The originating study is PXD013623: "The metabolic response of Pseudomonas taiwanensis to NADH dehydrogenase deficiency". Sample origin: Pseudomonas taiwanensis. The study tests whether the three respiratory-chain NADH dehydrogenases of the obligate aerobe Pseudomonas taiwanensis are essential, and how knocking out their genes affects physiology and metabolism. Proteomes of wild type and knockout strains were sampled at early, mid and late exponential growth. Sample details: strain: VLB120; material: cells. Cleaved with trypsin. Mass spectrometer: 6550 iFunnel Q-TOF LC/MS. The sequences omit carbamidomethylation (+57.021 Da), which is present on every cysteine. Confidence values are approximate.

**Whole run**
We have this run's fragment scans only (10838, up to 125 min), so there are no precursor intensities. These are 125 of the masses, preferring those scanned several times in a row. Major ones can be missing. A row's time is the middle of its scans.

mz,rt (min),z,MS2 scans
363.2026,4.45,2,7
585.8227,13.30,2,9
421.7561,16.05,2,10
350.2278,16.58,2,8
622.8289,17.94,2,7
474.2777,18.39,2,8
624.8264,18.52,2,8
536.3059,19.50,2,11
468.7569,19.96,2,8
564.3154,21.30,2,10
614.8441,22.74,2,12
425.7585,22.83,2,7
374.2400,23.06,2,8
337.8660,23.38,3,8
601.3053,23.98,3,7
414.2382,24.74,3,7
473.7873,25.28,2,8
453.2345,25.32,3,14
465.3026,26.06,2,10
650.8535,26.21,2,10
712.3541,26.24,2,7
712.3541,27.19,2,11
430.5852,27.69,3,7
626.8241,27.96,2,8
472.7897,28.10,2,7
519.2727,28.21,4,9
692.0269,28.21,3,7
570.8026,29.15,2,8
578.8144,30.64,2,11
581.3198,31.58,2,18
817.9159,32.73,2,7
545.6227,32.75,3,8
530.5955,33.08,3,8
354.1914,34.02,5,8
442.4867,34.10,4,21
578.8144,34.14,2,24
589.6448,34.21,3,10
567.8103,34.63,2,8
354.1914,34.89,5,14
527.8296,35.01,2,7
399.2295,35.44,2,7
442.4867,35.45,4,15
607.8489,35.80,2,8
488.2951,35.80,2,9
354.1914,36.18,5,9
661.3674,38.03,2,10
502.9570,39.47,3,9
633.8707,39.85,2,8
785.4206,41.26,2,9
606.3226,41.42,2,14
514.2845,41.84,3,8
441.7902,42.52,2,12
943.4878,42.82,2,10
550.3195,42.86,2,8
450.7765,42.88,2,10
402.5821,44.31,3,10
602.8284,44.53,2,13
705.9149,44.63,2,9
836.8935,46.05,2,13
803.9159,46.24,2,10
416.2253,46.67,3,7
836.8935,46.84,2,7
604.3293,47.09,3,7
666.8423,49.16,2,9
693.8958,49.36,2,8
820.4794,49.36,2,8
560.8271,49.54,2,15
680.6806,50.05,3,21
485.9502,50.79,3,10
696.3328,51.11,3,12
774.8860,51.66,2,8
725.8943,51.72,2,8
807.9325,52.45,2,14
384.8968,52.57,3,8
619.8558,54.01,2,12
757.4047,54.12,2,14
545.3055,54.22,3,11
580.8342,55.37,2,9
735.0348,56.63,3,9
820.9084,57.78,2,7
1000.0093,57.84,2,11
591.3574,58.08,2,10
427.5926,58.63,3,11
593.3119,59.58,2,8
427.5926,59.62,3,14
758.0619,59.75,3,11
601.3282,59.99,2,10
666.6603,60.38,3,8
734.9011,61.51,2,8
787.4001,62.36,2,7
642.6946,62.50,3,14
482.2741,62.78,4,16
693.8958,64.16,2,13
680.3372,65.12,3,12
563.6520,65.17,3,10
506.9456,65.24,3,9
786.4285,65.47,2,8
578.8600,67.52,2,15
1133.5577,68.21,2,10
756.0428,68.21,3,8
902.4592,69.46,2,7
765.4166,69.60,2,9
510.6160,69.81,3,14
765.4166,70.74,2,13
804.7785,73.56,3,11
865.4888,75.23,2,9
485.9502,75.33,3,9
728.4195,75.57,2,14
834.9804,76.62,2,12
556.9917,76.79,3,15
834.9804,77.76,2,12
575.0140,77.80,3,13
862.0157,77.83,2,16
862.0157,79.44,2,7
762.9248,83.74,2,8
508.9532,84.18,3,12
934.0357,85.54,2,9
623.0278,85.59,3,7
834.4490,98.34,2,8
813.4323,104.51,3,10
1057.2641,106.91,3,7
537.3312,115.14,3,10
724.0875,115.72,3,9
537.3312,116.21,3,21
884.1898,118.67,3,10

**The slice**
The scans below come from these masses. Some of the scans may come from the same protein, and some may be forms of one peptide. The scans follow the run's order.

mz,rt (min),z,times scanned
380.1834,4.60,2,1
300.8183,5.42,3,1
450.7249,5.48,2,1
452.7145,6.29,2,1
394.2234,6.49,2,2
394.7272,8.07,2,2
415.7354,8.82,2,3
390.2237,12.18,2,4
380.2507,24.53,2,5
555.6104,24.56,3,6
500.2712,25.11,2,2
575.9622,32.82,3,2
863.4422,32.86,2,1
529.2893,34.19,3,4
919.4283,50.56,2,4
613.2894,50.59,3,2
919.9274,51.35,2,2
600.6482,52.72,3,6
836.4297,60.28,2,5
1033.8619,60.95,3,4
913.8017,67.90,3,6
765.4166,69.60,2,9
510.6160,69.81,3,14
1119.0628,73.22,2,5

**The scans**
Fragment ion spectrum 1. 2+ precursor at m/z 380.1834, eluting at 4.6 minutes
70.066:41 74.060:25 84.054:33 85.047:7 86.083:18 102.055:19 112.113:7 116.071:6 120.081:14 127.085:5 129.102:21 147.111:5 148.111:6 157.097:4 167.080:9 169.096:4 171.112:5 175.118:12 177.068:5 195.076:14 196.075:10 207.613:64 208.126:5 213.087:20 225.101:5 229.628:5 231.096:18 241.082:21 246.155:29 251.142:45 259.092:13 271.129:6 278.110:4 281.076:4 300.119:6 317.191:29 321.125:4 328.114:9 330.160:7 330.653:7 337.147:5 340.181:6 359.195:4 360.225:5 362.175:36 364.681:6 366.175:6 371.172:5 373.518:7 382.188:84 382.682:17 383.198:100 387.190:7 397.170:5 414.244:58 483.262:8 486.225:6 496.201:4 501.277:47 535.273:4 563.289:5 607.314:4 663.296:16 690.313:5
Fragment ions: 175.118 y1 +R; 246.155 y2 +A; 317.191 y3 +A; 414.244 y4 +P; 501.277 y5 +S; 251.142 y5 2+; 259.092 b2 +EE; 483.262 y5-H2O; 241.082 b2-H2O; 328.114 b3-H2O; 496.201 b5-H2O; 102.055 a1; 231.096 a2; 70.066 imm(P)
What it could be:
1) EESPAAR | secure, 99%

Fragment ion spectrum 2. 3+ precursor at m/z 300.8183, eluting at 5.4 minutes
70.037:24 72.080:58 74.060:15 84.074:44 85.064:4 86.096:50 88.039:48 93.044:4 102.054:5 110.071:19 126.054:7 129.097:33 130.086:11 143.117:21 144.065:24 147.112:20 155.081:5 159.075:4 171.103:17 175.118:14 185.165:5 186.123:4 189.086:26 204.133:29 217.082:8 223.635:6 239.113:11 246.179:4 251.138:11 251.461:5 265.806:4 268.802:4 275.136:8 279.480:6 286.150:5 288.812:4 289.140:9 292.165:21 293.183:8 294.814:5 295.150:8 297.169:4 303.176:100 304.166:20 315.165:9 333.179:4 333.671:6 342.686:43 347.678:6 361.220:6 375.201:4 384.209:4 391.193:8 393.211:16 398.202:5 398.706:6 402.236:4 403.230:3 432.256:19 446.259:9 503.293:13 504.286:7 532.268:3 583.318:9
Fragment ions: 147.112 y1 +K; 74.060 y1 2+; 204.133 y2 +G; 333.179 y3 +E; 446.259 y4 +L; 223.635 y4 2+; 583.318 y5 +H; 292.165 y5 2+; 342.686 y6 2+ +T; 393.211 y7 2+ +T; 217.082 b2 +DT; 130.086 y1-NH3; 186.123 y2-H2O; 315.165 y3-H2O; 384.209 y7-H2O 2+; 88.039 a1; 189.086 a2; 294.814 precursor-H2O 3+; 86.096 imm(L/I); 102.054 imm(E); 110.071 imm(H)
What it could be:
1) DTTHLEGK | secure, 99%

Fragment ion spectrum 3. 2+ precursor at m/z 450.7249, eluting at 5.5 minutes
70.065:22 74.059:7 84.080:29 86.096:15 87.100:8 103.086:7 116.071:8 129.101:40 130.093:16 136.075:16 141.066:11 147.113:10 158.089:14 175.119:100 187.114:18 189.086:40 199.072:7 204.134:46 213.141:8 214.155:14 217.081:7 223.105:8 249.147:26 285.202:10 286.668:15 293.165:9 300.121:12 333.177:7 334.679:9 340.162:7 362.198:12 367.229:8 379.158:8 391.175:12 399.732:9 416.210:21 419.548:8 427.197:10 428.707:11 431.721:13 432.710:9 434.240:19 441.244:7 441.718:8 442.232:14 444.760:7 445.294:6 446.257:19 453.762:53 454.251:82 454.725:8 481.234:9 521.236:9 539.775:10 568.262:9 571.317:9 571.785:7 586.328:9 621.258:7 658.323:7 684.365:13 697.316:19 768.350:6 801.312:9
The same neutral mass as scan 2, at another charge and at about the same time. Recurring here: scan 2's b2, y1, y2, y3 and y4.
Fragment ions: 147.113 y1 +K; 204.134 y2 +G; 333.177 y3 +E; 446.257 y4 +L; 684.365 y6 +TH; 217.081 b2 +DT; 568.262 b5 +THL; 697.316 b6 +E; 129.101 y1-H2O; 199.072 b2-H2O; 300.121 b3-H2O; 340.162 b6-H2O 2+; 189.086 a2; 441.718 precursor-H2O 2+; 74.059 imm(T); 84.080 imm(K-NH3); 86.096 imm(L/I)
What it could be:
1) DTTHLEGK | secure, 99%

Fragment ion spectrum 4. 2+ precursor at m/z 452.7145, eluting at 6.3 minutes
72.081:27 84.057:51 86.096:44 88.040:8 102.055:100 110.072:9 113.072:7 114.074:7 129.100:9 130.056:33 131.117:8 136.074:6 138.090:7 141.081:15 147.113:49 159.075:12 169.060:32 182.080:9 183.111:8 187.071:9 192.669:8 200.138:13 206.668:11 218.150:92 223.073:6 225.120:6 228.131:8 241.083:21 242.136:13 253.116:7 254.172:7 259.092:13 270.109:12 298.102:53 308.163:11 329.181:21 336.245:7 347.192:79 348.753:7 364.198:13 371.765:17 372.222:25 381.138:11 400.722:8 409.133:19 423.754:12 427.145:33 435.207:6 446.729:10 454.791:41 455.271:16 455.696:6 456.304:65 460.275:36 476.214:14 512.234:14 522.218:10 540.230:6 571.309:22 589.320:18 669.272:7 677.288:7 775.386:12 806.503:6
Fragment ions: 147.113 y1 +K; 218.150 y2 +A; 347.192 y3 +E; 460.275 y4 +I; 589.320 y5 +E; 775.386 y7 +GE; 187.071 b2 +EG; 200.138 y2-H2O; 329.181 y3-H2O; 571.309 y5-H2O; 169.060 b2-H2O; 298.102 b3-H2O; 427.145 b4-H2O; 540.230 b5-H2O; 669.272 b6-H2O; 102.055 a1; 159.075 a2; 241.083 int(EE-H2O); 259.092 int(EE); 86.096 imm(L/I)
What it could be:
1) EGEEIEAK | secure, 99%

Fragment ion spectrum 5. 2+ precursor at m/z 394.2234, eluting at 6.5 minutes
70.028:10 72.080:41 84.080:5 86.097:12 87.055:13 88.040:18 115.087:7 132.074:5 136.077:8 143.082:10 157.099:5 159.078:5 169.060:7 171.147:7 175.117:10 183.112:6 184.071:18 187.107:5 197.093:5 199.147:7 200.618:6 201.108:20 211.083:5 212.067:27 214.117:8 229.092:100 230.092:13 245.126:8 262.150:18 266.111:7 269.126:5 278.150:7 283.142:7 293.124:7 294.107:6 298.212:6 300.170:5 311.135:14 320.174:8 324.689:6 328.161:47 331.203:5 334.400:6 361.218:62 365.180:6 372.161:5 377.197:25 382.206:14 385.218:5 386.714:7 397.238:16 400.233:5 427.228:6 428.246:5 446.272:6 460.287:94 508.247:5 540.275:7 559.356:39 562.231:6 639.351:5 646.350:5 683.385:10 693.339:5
Fragment ions: 175.117 y1 +R; 262.150 y2 +S; 361.218 y3 +V; 460.287 y4 +V; 559.356 y5 +V; 229.092 b2 +NN; 328.161 b3 +V; 427.228 b4 +V; 245.126 y2-NH3; 211.083 b2-H2O; 212.067 b2-NH3; 311.135 b3-NH3; 87.055 a1; 385.218 precursor-H2O 2+; 187.107 int(VS); 214.117 int(NV); 298.212 int(VVV); 72.080 imm(V)
What it could be:
1) NNVVVSR | secure, 99%

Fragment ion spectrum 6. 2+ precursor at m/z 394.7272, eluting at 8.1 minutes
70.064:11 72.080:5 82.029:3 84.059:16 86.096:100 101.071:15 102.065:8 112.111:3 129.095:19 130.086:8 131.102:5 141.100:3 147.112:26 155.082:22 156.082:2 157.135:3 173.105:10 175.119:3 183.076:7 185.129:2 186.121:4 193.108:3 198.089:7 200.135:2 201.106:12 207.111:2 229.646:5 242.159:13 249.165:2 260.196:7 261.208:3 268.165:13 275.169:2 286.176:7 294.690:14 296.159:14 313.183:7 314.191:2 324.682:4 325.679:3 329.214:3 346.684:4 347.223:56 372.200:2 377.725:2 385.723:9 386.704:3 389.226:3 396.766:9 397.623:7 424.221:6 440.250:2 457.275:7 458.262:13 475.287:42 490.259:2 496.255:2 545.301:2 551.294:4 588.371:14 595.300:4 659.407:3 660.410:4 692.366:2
Fragment ions: 147.112 y1 +K; 260.196 y2 +L; 347.223 y3 +S; 475.287 y4 +Q; 588.371 y5 +I; 294.690 y5 2+; 659.407 y6 +A; 130.086 y1-NH3; 329.214 y3-H2O; 457.275 y4-H2O; 458.262 y4-NH3; 183.076 b2-H2O; 296.159 b3-H2O; 424.221 b4-H2O; 286.176 a3; 385.723 precursor-H2O 2+; 157.135 int(AI-CO); 185.129 int(AI); 86.096 imm(L/I); 101.071 imm(Q)
What it could be:
1) EAIQSLK | secure, 99%

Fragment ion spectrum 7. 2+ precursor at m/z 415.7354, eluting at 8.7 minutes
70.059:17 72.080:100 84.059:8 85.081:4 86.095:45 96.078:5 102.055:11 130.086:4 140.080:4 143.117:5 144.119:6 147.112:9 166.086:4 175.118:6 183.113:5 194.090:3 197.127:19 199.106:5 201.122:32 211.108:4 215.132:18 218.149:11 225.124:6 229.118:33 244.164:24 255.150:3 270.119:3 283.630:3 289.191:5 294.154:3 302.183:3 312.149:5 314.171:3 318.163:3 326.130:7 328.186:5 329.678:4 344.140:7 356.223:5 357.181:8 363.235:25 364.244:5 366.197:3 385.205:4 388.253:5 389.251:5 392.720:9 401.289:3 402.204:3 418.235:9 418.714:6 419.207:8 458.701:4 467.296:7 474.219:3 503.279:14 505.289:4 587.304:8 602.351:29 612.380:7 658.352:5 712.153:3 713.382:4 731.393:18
Fragment ions: 147.112 y1 +K; 218.149 y2 +A; 289.191 y3 +A; 388.253 y4 +V; 503.279 y5 +D; 602.351 y6 +V; 731.393 y7 +E; 366.197 y7 2+; 229.118 b2 +VE; 328.186 b3 +V; 130.086 y1-NH3; 713.382 y7-H2O; 211.108 b2-H2O; 201.122 a2; 314.171 int(VDV); 385.205 int(VDVA); 72.080 imm(V); 102.055 imm(E)
What it could be:
1) VEVDVAAK | probable, 90%

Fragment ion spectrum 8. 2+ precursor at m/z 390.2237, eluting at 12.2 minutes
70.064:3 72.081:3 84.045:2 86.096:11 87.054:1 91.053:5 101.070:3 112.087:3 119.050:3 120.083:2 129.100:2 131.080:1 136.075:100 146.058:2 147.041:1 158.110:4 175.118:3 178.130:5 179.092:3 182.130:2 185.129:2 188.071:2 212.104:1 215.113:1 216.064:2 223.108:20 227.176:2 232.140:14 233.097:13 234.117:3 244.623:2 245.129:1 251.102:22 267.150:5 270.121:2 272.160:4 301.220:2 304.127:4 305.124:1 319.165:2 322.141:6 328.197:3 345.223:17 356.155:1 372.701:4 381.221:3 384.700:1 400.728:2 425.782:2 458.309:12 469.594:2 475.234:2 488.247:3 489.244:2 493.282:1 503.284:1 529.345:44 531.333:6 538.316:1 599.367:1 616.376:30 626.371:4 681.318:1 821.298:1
Fragment ions: 175.118 y1 +R; 232.140 y2 +G; 345.223 y3 +I; 458.309 y4 +L; 529.345 y5 +A; 616.376 y6 +S; 251.102 b2 +YS; 322.141 b3 +A; 215.113 y2-NH3; 328.197 y3-NH3; 304.127 b3-H2O; 223.108 a2; 381.221 precursor-H2O 2+; 185.129 int(AL); 227.176 int(LI); 272.160 int(SAL); 86.096 imm(L/I); 112.087 imm(R-NH3); 136.075 imm(Y)
What it could be:
1) YSALIGR | secure, 99%

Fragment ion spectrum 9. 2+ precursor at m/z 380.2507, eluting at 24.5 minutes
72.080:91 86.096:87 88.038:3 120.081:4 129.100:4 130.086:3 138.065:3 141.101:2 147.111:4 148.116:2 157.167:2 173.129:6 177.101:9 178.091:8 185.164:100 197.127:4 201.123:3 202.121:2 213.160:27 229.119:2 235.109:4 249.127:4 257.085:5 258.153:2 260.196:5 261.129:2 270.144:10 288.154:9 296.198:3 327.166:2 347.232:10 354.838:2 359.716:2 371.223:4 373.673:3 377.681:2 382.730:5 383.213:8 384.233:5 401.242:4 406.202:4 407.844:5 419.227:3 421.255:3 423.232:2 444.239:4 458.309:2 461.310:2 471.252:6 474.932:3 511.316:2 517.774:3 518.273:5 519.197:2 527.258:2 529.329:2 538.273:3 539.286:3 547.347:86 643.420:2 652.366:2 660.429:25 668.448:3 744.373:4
Fragment ions: 147.111 y1 +K; 260.196 y2 +I; 347.232 y3 +S; 547.347 y5 +SL; 660.429 y6 +I; 213.160 b2 +VI; 130.086 y1-NH3; 529.329 y5-H2O; 185.164 a2; 173.129 int(IS-CO); 201.123 int(IS); 270.144 int(SLS-H2O); 288.154 int(SLS); 401.242 int(ISLS); 72.080 imm(V); 86.096 imm(L/I)
What it could be:
1) VISLSIK | probable, 85%

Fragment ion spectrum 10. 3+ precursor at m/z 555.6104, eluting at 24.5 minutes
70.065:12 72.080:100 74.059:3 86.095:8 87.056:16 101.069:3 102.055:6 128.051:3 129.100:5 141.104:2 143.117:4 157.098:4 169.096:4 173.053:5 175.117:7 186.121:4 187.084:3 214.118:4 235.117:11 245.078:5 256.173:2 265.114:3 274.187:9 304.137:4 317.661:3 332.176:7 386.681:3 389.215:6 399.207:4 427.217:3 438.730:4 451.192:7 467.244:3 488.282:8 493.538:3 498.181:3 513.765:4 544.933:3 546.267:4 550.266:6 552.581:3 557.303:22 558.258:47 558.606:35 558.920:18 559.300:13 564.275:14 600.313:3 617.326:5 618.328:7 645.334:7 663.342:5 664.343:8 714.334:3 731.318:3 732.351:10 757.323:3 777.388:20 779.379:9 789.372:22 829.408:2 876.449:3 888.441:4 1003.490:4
Fragment ions: 175.117 y1 +R; 274.187 y2 +V; 389.215 y3 +D; 488.282 y4 +V; 617.326 y5 +E; 732.351 y6 +D; 789.372 y7 +G; 888.441 y8 +V; 235.117 b2 +HP; 451.192 b4 +SE; 564.275 b5 +I; 663.342 b6 +V; 332.176 b6 2+; 777.388 b7 +N; 876.449 b8 +V; 438.730 b8 2+; 467.244 b9 2+ +G; 714.334 y6-H2O; 386.681 y7-NH3 2+; 304.137 b3-H2O; 546.267 b5-H2O; 645.334 b6-H2O; 129.100 int(VG-CO); 157.098 int(VG); 214.118 int(VN); 245.078 int(DE); 427.217 int(PSEI); 70.065 imm(P); 72.080 imm(V); 86.095 imm(L/I); 87.056 imm(N); 102.055 imm(E)
What it could be:
1) HPSEIVNVGDEVDVR | secure, 99%

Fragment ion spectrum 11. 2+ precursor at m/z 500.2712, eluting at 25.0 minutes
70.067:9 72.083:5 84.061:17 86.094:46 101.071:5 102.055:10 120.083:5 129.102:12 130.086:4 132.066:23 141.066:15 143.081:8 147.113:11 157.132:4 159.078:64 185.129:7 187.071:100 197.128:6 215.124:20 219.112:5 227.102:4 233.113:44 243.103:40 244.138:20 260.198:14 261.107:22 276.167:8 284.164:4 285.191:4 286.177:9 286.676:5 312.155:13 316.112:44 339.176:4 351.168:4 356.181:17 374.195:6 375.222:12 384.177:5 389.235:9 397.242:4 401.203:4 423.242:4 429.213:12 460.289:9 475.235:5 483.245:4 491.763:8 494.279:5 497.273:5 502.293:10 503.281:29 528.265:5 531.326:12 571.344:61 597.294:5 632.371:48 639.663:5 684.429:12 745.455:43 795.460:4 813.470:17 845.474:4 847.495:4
Fragment ions: 147.113 y1 +K; 260.198 y2 +L; 375.222 y3 +D; 571.344 y5 +PV; 286.177 y5 2+; 684.429 y6 +L; 813.470 y7 +E; 187.071 b2 +GE; 316.112 b3 +E; 129.102 y1-H2O; 130.086 y1-NH3; 795.460 y7-H2O; 159.078 a2; 491.763 precursor-NH3 2+; 197.128 int(PV); 312.155 int(PVD); 70.067 imm(P); 102.055 imm(E)
What it could be:
1) GEELPVDLK | secure, 99%

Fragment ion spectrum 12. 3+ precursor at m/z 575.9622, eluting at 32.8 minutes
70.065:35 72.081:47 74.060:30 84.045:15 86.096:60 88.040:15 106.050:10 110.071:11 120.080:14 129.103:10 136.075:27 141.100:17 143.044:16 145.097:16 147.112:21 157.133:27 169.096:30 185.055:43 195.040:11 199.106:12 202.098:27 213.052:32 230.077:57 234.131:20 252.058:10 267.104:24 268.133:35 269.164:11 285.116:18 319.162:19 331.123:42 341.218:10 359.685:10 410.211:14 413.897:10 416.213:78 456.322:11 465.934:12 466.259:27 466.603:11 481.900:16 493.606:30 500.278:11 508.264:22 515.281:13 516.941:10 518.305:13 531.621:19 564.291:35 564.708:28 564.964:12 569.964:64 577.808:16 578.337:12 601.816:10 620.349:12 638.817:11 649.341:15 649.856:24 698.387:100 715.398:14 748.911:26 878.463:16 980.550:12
Fragment ions: 147.112 y1 +K; 74.060 y1 2+; 319.162 y3 +GD; 416.213 y4 +P; 515.281 y5 +V; 715.398 y7 +SI; 878.463 y8 +Y; 508.264 y9 2+ +H; 649.856 y12 2+ +AVI; 698.387 y13 2+ +P; 748.911 y14 2+ +T; 230.077 b2 +DN; 331.123 b3 +T; 129.103 y1-H2O; 213.052 b2-NH3; 88.040 a1; 569.964 precursor-H2O 3+; 169.096 int(PA); 199.106 int(TP); 518.305 int(PAVIH); 70.065 imm(P); 72.081 imm(V); 86.096 imm(L/I); 110.071 imm(H); 136.075 imm(Y)
What it could be:
1) DNTPAVIHYSIVPGDK | secure, 99%

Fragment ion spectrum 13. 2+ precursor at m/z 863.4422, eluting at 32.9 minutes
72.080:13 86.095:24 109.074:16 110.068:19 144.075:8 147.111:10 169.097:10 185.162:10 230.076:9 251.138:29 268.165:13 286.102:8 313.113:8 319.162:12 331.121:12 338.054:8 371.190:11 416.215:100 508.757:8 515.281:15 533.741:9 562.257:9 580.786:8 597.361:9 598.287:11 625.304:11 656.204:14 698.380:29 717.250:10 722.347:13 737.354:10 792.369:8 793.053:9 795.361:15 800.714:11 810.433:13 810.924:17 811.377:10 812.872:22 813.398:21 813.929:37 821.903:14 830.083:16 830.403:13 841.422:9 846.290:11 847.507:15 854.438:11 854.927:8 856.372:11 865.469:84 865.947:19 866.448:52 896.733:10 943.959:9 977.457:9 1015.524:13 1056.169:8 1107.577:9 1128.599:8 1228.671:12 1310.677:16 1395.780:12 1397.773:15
Same neutral mass as scan 12, at another charge and at about the same time. Recurring here: that scan's b2, b3, y1, y3, y4, y5 and y13 2+.
Fragment ions: 147.111 y1 +K; 319.162 y3 +GD; 416.215 y4 +P; 515.281 y5 +V; 1015.524 y9; 1128.599 y10 +I; 1395.780 y13 +PAV; 698.380 y13 2+; 230.076 b2 +DN; 331.121 b3 +T; 598.287 b6 +PAV; 1310.677 b12; 313.113 b3-H2O; 830.403 b8-H2O; 854.438 precursor-H2O 2+; 854.927 precursor-NH3 2+; 268.165 int(PAV); 72.080 imm(V); 86.095 imm(L/I)
What it could be:
1) DNTPAVIHYSIVPGDK | secure, 99%

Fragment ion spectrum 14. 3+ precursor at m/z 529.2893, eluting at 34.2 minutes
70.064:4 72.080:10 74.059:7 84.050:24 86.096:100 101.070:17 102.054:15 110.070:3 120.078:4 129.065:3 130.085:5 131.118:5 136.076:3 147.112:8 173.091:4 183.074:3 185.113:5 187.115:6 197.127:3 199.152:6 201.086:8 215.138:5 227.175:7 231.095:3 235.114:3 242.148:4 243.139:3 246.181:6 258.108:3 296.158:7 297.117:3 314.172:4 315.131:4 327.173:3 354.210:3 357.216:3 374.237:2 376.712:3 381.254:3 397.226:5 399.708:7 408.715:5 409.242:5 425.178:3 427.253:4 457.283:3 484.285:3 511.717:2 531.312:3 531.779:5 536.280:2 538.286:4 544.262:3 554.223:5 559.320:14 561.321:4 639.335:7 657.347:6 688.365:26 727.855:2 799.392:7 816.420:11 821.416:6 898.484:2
Fragment ions: 147.112 y1 +K; 74.059 y1 2+; 246.181 y2 +V; 374.237 y3 +Q; 559.320 y5 +GQ; 688.365 y6 +E; 816.420 y7 +Q; 408.715 y7 2+; 201.086 b2 +EA; 314.172 b3 +L; 427.253 b4 +L; 657.347 b6 +ET; 898.484 b8 +LQ; 130.085 y1-NH3; 357.216 y3-NH3; 484.285 y4-H2O; 243.139 y4-NH3 2+; 799.392 y7-NH3; 399.708 y7-H2O 2+; 183.074 b2-H2O; 296.158 b3-H2O; 409.242 b4-H2O; 538.286 b5-H2O; 639.335 b6-H2O; 102.054 a1; 173.091 a2; 197.127 int(TL-H2O); 215.138 int(TL); 227.175 int(LL); 231.095 int(ET); 242.148 int(LQ); 258.108 int(QE); 297.117 int(QEG-H2O); 315.131 int(QEG); 72.080 imm(V); 86.096 imm(L/I); 101.070 imm(Q)
What it could be:
1) EALLETLQEGQQVK | probable, 90%

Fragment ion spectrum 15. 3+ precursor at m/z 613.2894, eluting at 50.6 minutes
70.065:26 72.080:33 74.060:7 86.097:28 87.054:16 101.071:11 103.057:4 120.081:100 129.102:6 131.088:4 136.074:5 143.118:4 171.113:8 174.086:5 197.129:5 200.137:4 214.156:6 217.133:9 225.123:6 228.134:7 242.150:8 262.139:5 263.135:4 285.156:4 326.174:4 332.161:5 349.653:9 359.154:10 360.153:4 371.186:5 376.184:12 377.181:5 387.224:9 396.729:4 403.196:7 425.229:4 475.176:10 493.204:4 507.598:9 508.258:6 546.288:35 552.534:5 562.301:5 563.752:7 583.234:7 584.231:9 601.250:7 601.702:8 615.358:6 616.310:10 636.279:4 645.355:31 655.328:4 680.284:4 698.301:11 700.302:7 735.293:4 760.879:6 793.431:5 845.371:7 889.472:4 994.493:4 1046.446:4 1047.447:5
Fragment ions: 74.060 y1 2+ +K; 262.139 y2 +D; 376.184 y3 +N; 546.288 y5 +AV; 645.355 y6 +V; 242.150 b2 +QL; 371.186 b3 +E; 601.250 b5 +DD; 698.301 b6 +P; 845.371 b7 +F; 1046.446 b9 +SN; 129.102 y1-H2O; 359.154 y3-NH3; 225.123 b2-NH3; 583.234 b5-H2O; 584.231 b5-NH3; 680.284 b6-H2O; 101.071 a1; 214.156 a2; 143.118 int(VA-CO); 171.113 int(VA); 285.156 int(AVN); 332.161 int(PFS); 360.153 int(DPF); 70.065 imm(P); 72.080 imm(V); 86.097 imm(L/I); 87.054 imm(N); 120.081 imm(F)
What it could be:
1) QLEDDPFSNFVAVNDK | secure, 99%

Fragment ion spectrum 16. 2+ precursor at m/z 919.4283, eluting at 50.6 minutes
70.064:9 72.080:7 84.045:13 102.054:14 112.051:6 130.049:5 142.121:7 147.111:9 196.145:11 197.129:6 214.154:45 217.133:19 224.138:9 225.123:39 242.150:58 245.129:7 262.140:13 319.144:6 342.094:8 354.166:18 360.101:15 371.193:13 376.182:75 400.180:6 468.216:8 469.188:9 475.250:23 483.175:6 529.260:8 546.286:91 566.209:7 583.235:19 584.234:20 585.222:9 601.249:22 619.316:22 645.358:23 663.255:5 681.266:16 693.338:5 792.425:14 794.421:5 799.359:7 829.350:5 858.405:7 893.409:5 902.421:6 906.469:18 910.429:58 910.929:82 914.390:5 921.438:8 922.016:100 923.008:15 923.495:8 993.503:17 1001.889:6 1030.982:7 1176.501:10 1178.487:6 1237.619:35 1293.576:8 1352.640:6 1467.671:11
Same neutral mass as scan 15, in a different charge state and at about the same time. Recurring here: that scan's b2, b3, b5, y2, y3, y5 and y6.
Fragment ions: 147.111 y1 +K; 262.140 y2 +D; 376.182 y3 +N; 475.250 y4 +V; 546.286 y5 +A; 645.358 y6 +V; 792.425 y7 +F; 906.469 y8 +N; 993.503 y9 +S; 1237.619 y11 +PF; 619.316 y11 2+; 1352.640 y12 +D; 1467.671 y13 +D; 242.150 b2 +QL; 371.193 b3 +E; 601.249 b5 +DD; 529.260 y5-NH3; 224.138 b2-H2O; 225.123 b2-NH3; 354.166 b3-NH3; 468.216 b4-H2O; 469.188 b4-NH3; 583.235 b5-H2O; 681.266 b6-NH3; 914.390 b8-H2O; 1176.501 b10-NH3; 214.154 a2; 910.429 precursor-H2O 2+; 910.929 precursor-NH3 2+; 217.133 int(PF-CO); 245.129 int(PF); 342.094 int(EDD-H2O); 360.101 int(EDD); 400.180 int(AVND); 70.064 imm(P); 72.080 imm(V); 84.045 imm(E-H2O); 102.054 imm(E)
What it could be:
1) QLEDDPFSNFVAVNDK | secure, 99%

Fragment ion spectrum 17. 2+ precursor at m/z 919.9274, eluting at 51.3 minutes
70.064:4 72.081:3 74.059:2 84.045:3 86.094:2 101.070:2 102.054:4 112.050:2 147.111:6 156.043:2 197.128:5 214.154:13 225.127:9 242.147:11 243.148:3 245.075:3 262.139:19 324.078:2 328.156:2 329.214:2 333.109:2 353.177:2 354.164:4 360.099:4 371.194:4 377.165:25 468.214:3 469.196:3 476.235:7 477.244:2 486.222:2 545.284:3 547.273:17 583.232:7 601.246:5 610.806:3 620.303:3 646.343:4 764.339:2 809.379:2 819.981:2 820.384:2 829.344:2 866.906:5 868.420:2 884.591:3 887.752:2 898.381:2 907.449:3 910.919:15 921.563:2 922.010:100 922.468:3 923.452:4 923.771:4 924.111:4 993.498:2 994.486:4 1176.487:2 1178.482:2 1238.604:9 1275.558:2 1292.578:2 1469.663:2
Against scan 15, this peptide measures about 0.99 Da heavier. Shared peaks include scan 15's b2, b3, b5 and y2. Moved by the same mass: that scan's y5 to 547.273, y6 to 646.343.
Fragment ions: 147.111 y1 +K; 262.139 y2 +D; 377.165 y3 +N(deam); 476.235 y4 +V; 547.273 y5 +A; 646.343 y6 +V; 907.449 y8 +NF; 994.486 y9 +S; 1238.604 y11 +PF; 242.147 b2 +QL; 371.194 b3 +E; 486.222 b4 +D; 601.246 b5 +D; 1292.578 b11; 610.806 y11-H2O 2+; 225.127 b2-NH3; 353.177 b3-H2O; 354.164 b3-NH3; 468.214 b4-H2O; 469.196 b4-NH3; 583.232 b5-H2O; 1176.487 b10-NH3; 1275.558 b11-NH3; 101.070 a1; 214.154 a2; 910.919 precursor-H2O 2+; 245.075 int(ED); 70.064 imm(P); 72.081 imm(V); 84.045 imm(E-H2O); 86.094 imm(L/I); 102.054 imm(E)
What it could be:
1) QLEDDPFSNFVAVN(deam)DK | secure, 99%

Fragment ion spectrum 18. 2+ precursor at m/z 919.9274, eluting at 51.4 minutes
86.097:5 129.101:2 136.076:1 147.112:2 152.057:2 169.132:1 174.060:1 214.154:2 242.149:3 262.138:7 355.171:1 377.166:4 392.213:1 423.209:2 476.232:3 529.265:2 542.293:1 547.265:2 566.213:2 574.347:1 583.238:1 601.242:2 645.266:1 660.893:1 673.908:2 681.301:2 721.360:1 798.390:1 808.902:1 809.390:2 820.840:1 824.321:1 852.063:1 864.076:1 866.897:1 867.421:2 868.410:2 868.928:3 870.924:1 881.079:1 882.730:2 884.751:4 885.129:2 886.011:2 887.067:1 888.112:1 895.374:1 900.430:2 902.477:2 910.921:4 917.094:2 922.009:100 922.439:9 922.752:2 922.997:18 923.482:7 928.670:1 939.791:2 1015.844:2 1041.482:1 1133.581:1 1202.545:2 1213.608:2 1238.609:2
The same precursor as scan 17 and at about the same time. The peaks in common include scan 17's b2, b5, y1, y2, y3, y4, y5 and y11.
Fragment ions: 147.112 y1 +K; 262.138 y2 +D; 377.166 y3 +N(deam); 476.232 y4 +V; 547.265 y5 +A; 1238.609 y11; 242.149 b2 +QL; 601.242 b5 +EDD; 129.101 y1-H2O; 529.265 y5-H2O; 583.238 b5-H2O; 214.154 a2; 910.921 precursor-H2O 2+; 86.097 imm(L/I)
What it could be:
1) QLEDDPFSNFVAVN(deam)DK | probable, 85%

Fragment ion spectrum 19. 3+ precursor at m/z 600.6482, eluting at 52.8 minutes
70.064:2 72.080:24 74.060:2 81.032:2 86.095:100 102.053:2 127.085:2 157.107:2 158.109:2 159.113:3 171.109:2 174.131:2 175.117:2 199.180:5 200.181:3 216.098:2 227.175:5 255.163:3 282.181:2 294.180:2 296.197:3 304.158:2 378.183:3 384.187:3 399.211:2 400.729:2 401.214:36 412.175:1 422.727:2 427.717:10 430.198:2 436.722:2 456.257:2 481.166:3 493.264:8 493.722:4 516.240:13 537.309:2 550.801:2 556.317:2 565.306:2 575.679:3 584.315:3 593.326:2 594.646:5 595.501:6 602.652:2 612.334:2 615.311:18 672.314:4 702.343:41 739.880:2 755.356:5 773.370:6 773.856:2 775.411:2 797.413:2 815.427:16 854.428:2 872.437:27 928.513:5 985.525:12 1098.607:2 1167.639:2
Fragment ions: 175.117 y1 +R; 304.158 y2 +E; 401.214 y3 +P; 516.240 y4 +D; 615.311 y5 +V; 702.343 y6 +S; 815.427 y7 +L; 928.513 y8 +I; 430.198 b4; 672.314 b6 +LE; 773.370 b7 +T; 872.437 b8 +V; 436.722 b8 2+; 985.525 b9 +I; 493.264 b9 2+; 1098.607 b10 +L; 593.326 b11 2+ +S; 157.107 y1-H2O; 384.187 y3-NH3; 797.413 y7-H2O; 399.211 y7-H2O 2+; 755.356 b7-H2O; 378.183 b7-H2O 2+; 854.428 b8-H2O; 427.717 b8-H2O 2+; 1167.639 b11-H2O; 584.315 b11-H2O 2+; 594.646 precursor-H2O 3+; 199.180 int(IL-CO); 227.175 int(IL); 70.064 imm(P); 72.080 imm(V); 74.060 imm(T); 86.095 imm(L/I)
What it could be:
1) KGDELETVILSVDPER | secure, 99%

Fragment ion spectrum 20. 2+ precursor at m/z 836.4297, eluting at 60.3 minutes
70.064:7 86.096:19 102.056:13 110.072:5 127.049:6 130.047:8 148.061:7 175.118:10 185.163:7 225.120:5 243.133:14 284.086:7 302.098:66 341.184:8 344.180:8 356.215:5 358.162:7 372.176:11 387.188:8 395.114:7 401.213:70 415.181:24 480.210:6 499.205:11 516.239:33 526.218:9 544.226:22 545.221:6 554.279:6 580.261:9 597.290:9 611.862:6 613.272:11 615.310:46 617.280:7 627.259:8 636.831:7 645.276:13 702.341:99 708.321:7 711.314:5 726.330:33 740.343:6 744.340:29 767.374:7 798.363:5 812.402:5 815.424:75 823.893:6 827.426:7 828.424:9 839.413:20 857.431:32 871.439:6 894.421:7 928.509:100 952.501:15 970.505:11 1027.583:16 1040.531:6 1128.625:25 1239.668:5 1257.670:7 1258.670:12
Relative to scan 19, this peptide measures about 128.08 Da lighter. Recurring here: that scan's y1, y3, y4, y5, y6, y7 and y8. Shifted by that mass: scan 19's b6 to 544.226 (b5 here), b9 to 857.431 (b8 here).
Fragment ions: 175.118 y1 +R; 401.213 y3 +PE; 516.239 y4 +D; 615.310 y5 +V; 702.341 y6 +S; 815.424 y7 +L; 928.509 y8 +I; 1027.583 y9 +V; 1128.625 y10 +T; 1257.670 y11 +E; 302.098 b3 +GDE; 415.181 b4 +L; 544.226 b5 +E; 645.276 b6 +T; 744.340 b7 +V; 857.431 b8 +I; 970.505 b9 +L; 597.290 y5-H2O; 1239.668 y11-H2O; 284.086 b3-H2O; 526.218 b5-H2O; 627.259 b6-H2O; 726.330 b7-H2O; 839.413 b8-H2O; 952.501 b9-H2O; 387.188 a4; 617.280 a6; 827.426 precursor-H2O 2+; 243.133 int(EL); 344.180 int(LET); 358.162 int(DEL); 372.176 int(ELE); 70.064 imm(P); 86.096 imm(L/I); 102.056 imm(E)
What it could be:
1) GDELETVILSVDPER | probable, 90%

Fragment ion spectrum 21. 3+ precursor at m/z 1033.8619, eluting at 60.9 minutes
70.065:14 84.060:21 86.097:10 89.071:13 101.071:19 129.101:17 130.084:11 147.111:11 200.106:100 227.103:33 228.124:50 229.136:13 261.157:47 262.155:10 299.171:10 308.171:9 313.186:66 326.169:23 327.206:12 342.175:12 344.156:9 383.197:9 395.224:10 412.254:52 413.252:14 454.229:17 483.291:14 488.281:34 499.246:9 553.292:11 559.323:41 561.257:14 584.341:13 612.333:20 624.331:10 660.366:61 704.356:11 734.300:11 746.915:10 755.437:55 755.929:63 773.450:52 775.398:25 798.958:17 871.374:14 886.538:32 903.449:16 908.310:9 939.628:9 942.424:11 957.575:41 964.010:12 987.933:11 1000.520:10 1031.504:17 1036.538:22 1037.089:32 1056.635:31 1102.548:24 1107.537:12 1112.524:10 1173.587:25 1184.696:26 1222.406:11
Fragment ions: 147.111 y1 +K; 261.157 y2 +N; 488.281 y4 +NI; 559.323 y5 +A; 660.366 y6 +T; 773.450 y7 +L; 886.538 y8 +L; 957.575 y9 +A; 1056.635 y10 +V; 1184.696 y11 +Q; 755.437 y14 2+ +PEV; 798.958 y15 2+ +S; 964.010 y19 2+; 313.186 b3 +AQI; 412.254 b4 +V; 483.291 b5 +A; 612.333 b6 +E; 775.398 b7 +Y; 903.449 b8 +Q; 1031.504 b9 +Q; 1102.548 b10 +A; 1173.587 b11 +A; 129.101 y1-H2O; 584.341 y11-NH3 2+; 746.915 y14-NH3 2+; 395.224 b4-NH3; 227.103 int(PE); 299.171 int(QVA); 326.169 int(PEV); 342.175 int(NIN); 454.229 int(PEVQ); 624.331 int(PEVQVA); 70.065 imm(P); 86.097 imm(L/I); 101.071 imm(Q)
What it could be:
1) AQIVAEYQQAAGDTGSPEVQVALLTANINK | secure, 99%

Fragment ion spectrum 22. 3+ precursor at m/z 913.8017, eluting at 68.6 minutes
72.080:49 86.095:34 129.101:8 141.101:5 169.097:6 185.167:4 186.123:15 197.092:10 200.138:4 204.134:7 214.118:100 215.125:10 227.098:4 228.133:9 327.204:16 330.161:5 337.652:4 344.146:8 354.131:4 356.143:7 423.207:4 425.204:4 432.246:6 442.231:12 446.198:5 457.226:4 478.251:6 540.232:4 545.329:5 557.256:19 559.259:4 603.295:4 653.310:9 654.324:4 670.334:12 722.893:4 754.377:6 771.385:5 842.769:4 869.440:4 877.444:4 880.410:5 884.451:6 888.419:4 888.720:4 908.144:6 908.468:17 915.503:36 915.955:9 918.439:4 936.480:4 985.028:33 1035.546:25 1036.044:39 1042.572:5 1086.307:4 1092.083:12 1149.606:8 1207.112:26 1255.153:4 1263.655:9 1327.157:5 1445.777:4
Fragment ions: 204.134 y2 +GK; 432.246 y4 +LN(deam); 545.329 y5 +L; 1042.572 y10; 936.480 y17 2+; 985.028 y18 2+ +P; 1035.546 y19 2+ +T; 1092.083 y20 2+ +I; 1149.606 y21 2+ +D; 1207.112 y22 2+ +D; 1263.655 y23 2+ +L; 842.769 y23 3+; 214.118 b2 +VN; 327.204 b3 +L; 442.231 b4 +D; 557.256 b5 +D; 670.334 b6 +I; 771.385 b7 +T; 129.101 y1-H2O; 1255.153 y23-NH3 2+; 197.092 b2-NH3; 425.204 b4-NH3; 540.232 b5-NH3; 653.310 b6-NH3; 186.123 a2; 908.144 precursor-NH3 3+; 200.138 int(NL-CO); 228.133 int(NL); 344.146 int(LDD); 356.143 int(PEE); 457.226 int(LDDI); 72.080 imm(V); 86.095 imm(L/I); 1036.044 y19 2+ isotope
What it could be:
1) VNLDDITPEEVASWKPGETILLN(deam)GK | probable, 90%

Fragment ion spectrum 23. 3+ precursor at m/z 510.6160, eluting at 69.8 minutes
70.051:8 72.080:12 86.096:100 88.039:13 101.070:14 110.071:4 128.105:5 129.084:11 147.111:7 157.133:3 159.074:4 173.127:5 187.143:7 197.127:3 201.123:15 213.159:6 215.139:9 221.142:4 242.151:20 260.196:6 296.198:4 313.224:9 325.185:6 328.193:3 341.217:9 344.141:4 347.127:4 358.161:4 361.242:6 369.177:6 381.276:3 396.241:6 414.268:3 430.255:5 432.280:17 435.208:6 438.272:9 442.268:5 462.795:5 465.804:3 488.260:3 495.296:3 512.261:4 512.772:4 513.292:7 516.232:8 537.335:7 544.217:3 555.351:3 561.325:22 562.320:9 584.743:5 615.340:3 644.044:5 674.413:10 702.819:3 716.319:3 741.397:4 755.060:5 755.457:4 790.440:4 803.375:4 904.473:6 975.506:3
Fragment ions: 147.111 y1 +K; 260.196 y2 +L; 361.242 y3 +T; 432.280 y4 +A; 561.325 y5 +E; 674.413 y6 +I; 904.473 y8 +DD; 975.506 y9 +A; 488.260 y9 2+; 242.151 b3 +GAI; 341.217 b4 +V; 442.268 b5 +T; 555.351 b6 +L; 414.268 y4-H2O; 537.335 b6-H2O; 101.070 a2; 313.224 a4; 173.127 int(VT-CO); 187.143 int(TL-CO); 197.127 int(TL-H2O); 201.123 int(VT); 213.159 int(IV); 215.139 int(TL); 358.161 int(DIE); 72.080 imm(V); 86.096 imm(L/I); 88.039 imm(D)
What it could be:
1) GAIVTLADDIEATLK | secure, 99%

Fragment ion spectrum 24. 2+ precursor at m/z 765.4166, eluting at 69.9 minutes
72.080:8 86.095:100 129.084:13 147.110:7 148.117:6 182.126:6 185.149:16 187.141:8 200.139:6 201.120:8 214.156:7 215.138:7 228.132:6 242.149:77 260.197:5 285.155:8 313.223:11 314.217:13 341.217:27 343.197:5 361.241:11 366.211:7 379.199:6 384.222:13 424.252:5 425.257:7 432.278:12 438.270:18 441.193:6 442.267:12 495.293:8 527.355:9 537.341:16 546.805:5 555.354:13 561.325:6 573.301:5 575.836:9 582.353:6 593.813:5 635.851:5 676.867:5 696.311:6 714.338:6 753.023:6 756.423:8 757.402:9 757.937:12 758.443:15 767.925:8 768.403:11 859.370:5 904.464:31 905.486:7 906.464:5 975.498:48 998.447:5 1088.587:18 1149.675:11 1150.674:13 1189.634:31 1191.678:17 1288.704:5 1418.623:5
Same neutral mass as scan 23, at another charge and at about the same time. Recurring here: that scan's b6, y1, y2, y3, y4, y5, y8 and y9.
Fragment ions: 147.110 y1 +K; 260.197 y2 +L; 361.241 y3 +T; 432.278 y4 +A; 561.325 y5 +E; 904.464 y8 +DDI; 975.498 y9 +A; 1088.587 y10 +L; 1189.634 y11 +T; 1288.704 y12 +V; 242.149 b3 +GAI; 341.217 b4 +V; 442.267 b5 +T; 555.354 b6 +L; 635.851 y12-H2O 2+; 424.252 b5-H2O; 537.341 b6-H2O; 214.156 a3; 313.223 a4; 527.355 a6; 756.423 precursor-H2O 2+; 215.138 int(TL); 72.080 imm(V); 86.095 imm(L/I)
What it could be:
1) GAIVTLADDIEATLK | secure, 99%

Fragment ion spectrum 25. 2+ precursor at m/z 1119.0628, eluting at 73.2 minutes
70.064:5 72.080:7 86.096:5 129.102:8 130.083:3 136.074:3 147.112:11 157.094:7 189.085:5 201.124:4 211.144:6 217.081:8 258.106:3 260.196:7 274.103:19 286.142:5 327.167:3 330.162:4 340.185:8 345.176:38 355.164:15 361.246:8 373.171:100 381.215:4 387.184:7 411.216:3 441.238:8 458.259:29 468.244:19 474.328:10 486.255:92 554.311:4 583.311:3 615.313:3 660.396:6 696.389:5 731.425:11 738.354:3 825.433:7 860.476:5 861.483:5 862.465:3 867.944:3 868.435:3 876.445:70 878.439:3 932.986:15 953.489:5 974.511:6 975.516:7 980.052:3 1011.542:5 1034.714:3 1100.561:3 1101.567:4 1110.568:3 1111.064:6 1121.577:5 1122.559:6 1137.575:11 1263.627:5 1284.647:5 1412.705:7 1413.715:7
Fragment ions: 147.112 y1 +K; 260.196 y2 +I; 361.246 y3 +T; 474.328 y4 +L; 660.396 y6 +GE; 731.425 y7 +A; 860.476 y8 +E; 974.511 y9 +N; 1137.575 y10 +Y; 1284.647 y11 +F; 1412.705 y12 +Q; 876.445 y15 2+ +PLE; 932.986 y16 2+ +I; 217.081 b2 +SE; 274.103 b3 +G; 373.171 b4 +V; 486.255 b5 +I; 583.311 b6 +P; 696.389 b7 +L; 825.433 b8 +E; 953.489 b9 +Q; 1100.561 b10 +F; 1263.627 b11 +Y; 129.102 y1-H2O; 355.164 b4-H2O; 468.244 b5-H2O; 189.085 a2; 345.176 a4; 458.259 a5; 211.144 int(IP); 258.106 int(EQ); 340.185 int(PLE); 615.313 int(PLEQF); 70.064 imm(P); 72.080 imm(V); 86.096 imm(L/I); 136.074 imm(Y); 861.483 y8 isotope; 975.516 y9 isotope; 1101.567 b10 isotope; 1413.715 y12 isotope
What it could be:
1) SEGVIPLEQFYNEAGELTIK | secure, 99%

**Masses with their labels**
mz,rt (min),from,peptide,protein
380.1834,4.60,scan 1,EESPAAR,Fumarate hydratase class I (A0ABR6V9S6)
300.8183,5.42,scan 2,DTTHLEGK,rpsA
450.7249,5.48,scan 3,DTTHLEGK,rpsA
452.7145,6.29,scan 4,EGEEIEAK,rpsA
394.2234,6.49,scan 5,NNVVVSR,rpsA
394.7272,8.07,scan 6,EAIQSLK,rpsA
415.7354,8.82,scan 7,VEVDVAAK,Fumarate hydratase class I (A0ABR6V9S6)
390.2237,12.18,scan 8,YSALIGR,rpsO
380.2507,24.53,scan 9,VISLSIK,rpsA
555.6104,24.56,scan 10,HPSEIVNVGDEVDVR,rpsA
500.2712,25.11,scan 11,GEELPVDLK,Fumarate hydratase class I (A0ABR6V9S6)
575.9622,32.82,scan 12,DNTPAVIHYSIVPGDK,Fumarate hydratase class I (A0ABR6V9S6)
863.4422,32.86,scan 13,DNTPAVIHYSIVPGDK,Fumarate hydratase class I (A0ABR6V9S6)
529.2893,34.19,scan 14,EALLETLQEGQQVK,rpsA
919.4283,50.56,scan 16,QLEDDPFSNFVAVNDK,rpsA
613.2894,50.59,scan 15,QLEDDPFSNFVAVNDK,rpsA
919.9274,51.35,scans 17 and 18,QLEDDPFSNFVAVN(deam)DK,rpsA
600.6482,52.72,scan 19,KGDELETVILSVDPER,rpsA
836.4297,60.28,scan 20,GDELETVILSVDPER,rpsA
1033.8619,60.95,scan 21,AQIVAEYQQAAGDTGSPEVQVALLTANINK,rpsO
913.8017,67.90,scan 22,VNLDDITPEEVASWKPGETILLN(deam)GK,Fumarate hydratase class I (A0ABR6V9S6)
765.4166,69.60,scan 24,GAIVTLADDIEATLK,rpsA
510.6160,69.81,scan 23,GAIVTLADDIEATLK,rpsA
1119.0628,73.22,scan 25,SEGVIPLEQFYNEAGELTIK,rpsA

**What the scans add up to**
- Scans 1, 7, 11, 12, 13 and 22: 5 peptides of Fumarate hydratase class I (HU747_14960, A0ABR6V9S6). These scans cover residues 39-45, 127-150, 317-341 and 360-368 of its 507 residues.
- Scans 2, 3, 4, 5, 6, 9, 10, 14, 15, 16, 17, 18, 19, 20, 23, 24 and 25: 12 peptides of 30S ribosomal protein S1 (rpsA, A0ABR6V6Z3). These scans cover residues 44-63, 143-150, 164-170, 183-196, 230-244, 411-426, 435-450, 465-479, 497-504, 514-520 and 529-535 of its 559 residues.
- Scans 8 and 21: 2 peptides of Small ribosomal subunit protein uS15 (rpsO, A0ABR6V3C2). These scans cover residues 9-38 and 78-84 of its 89 residues.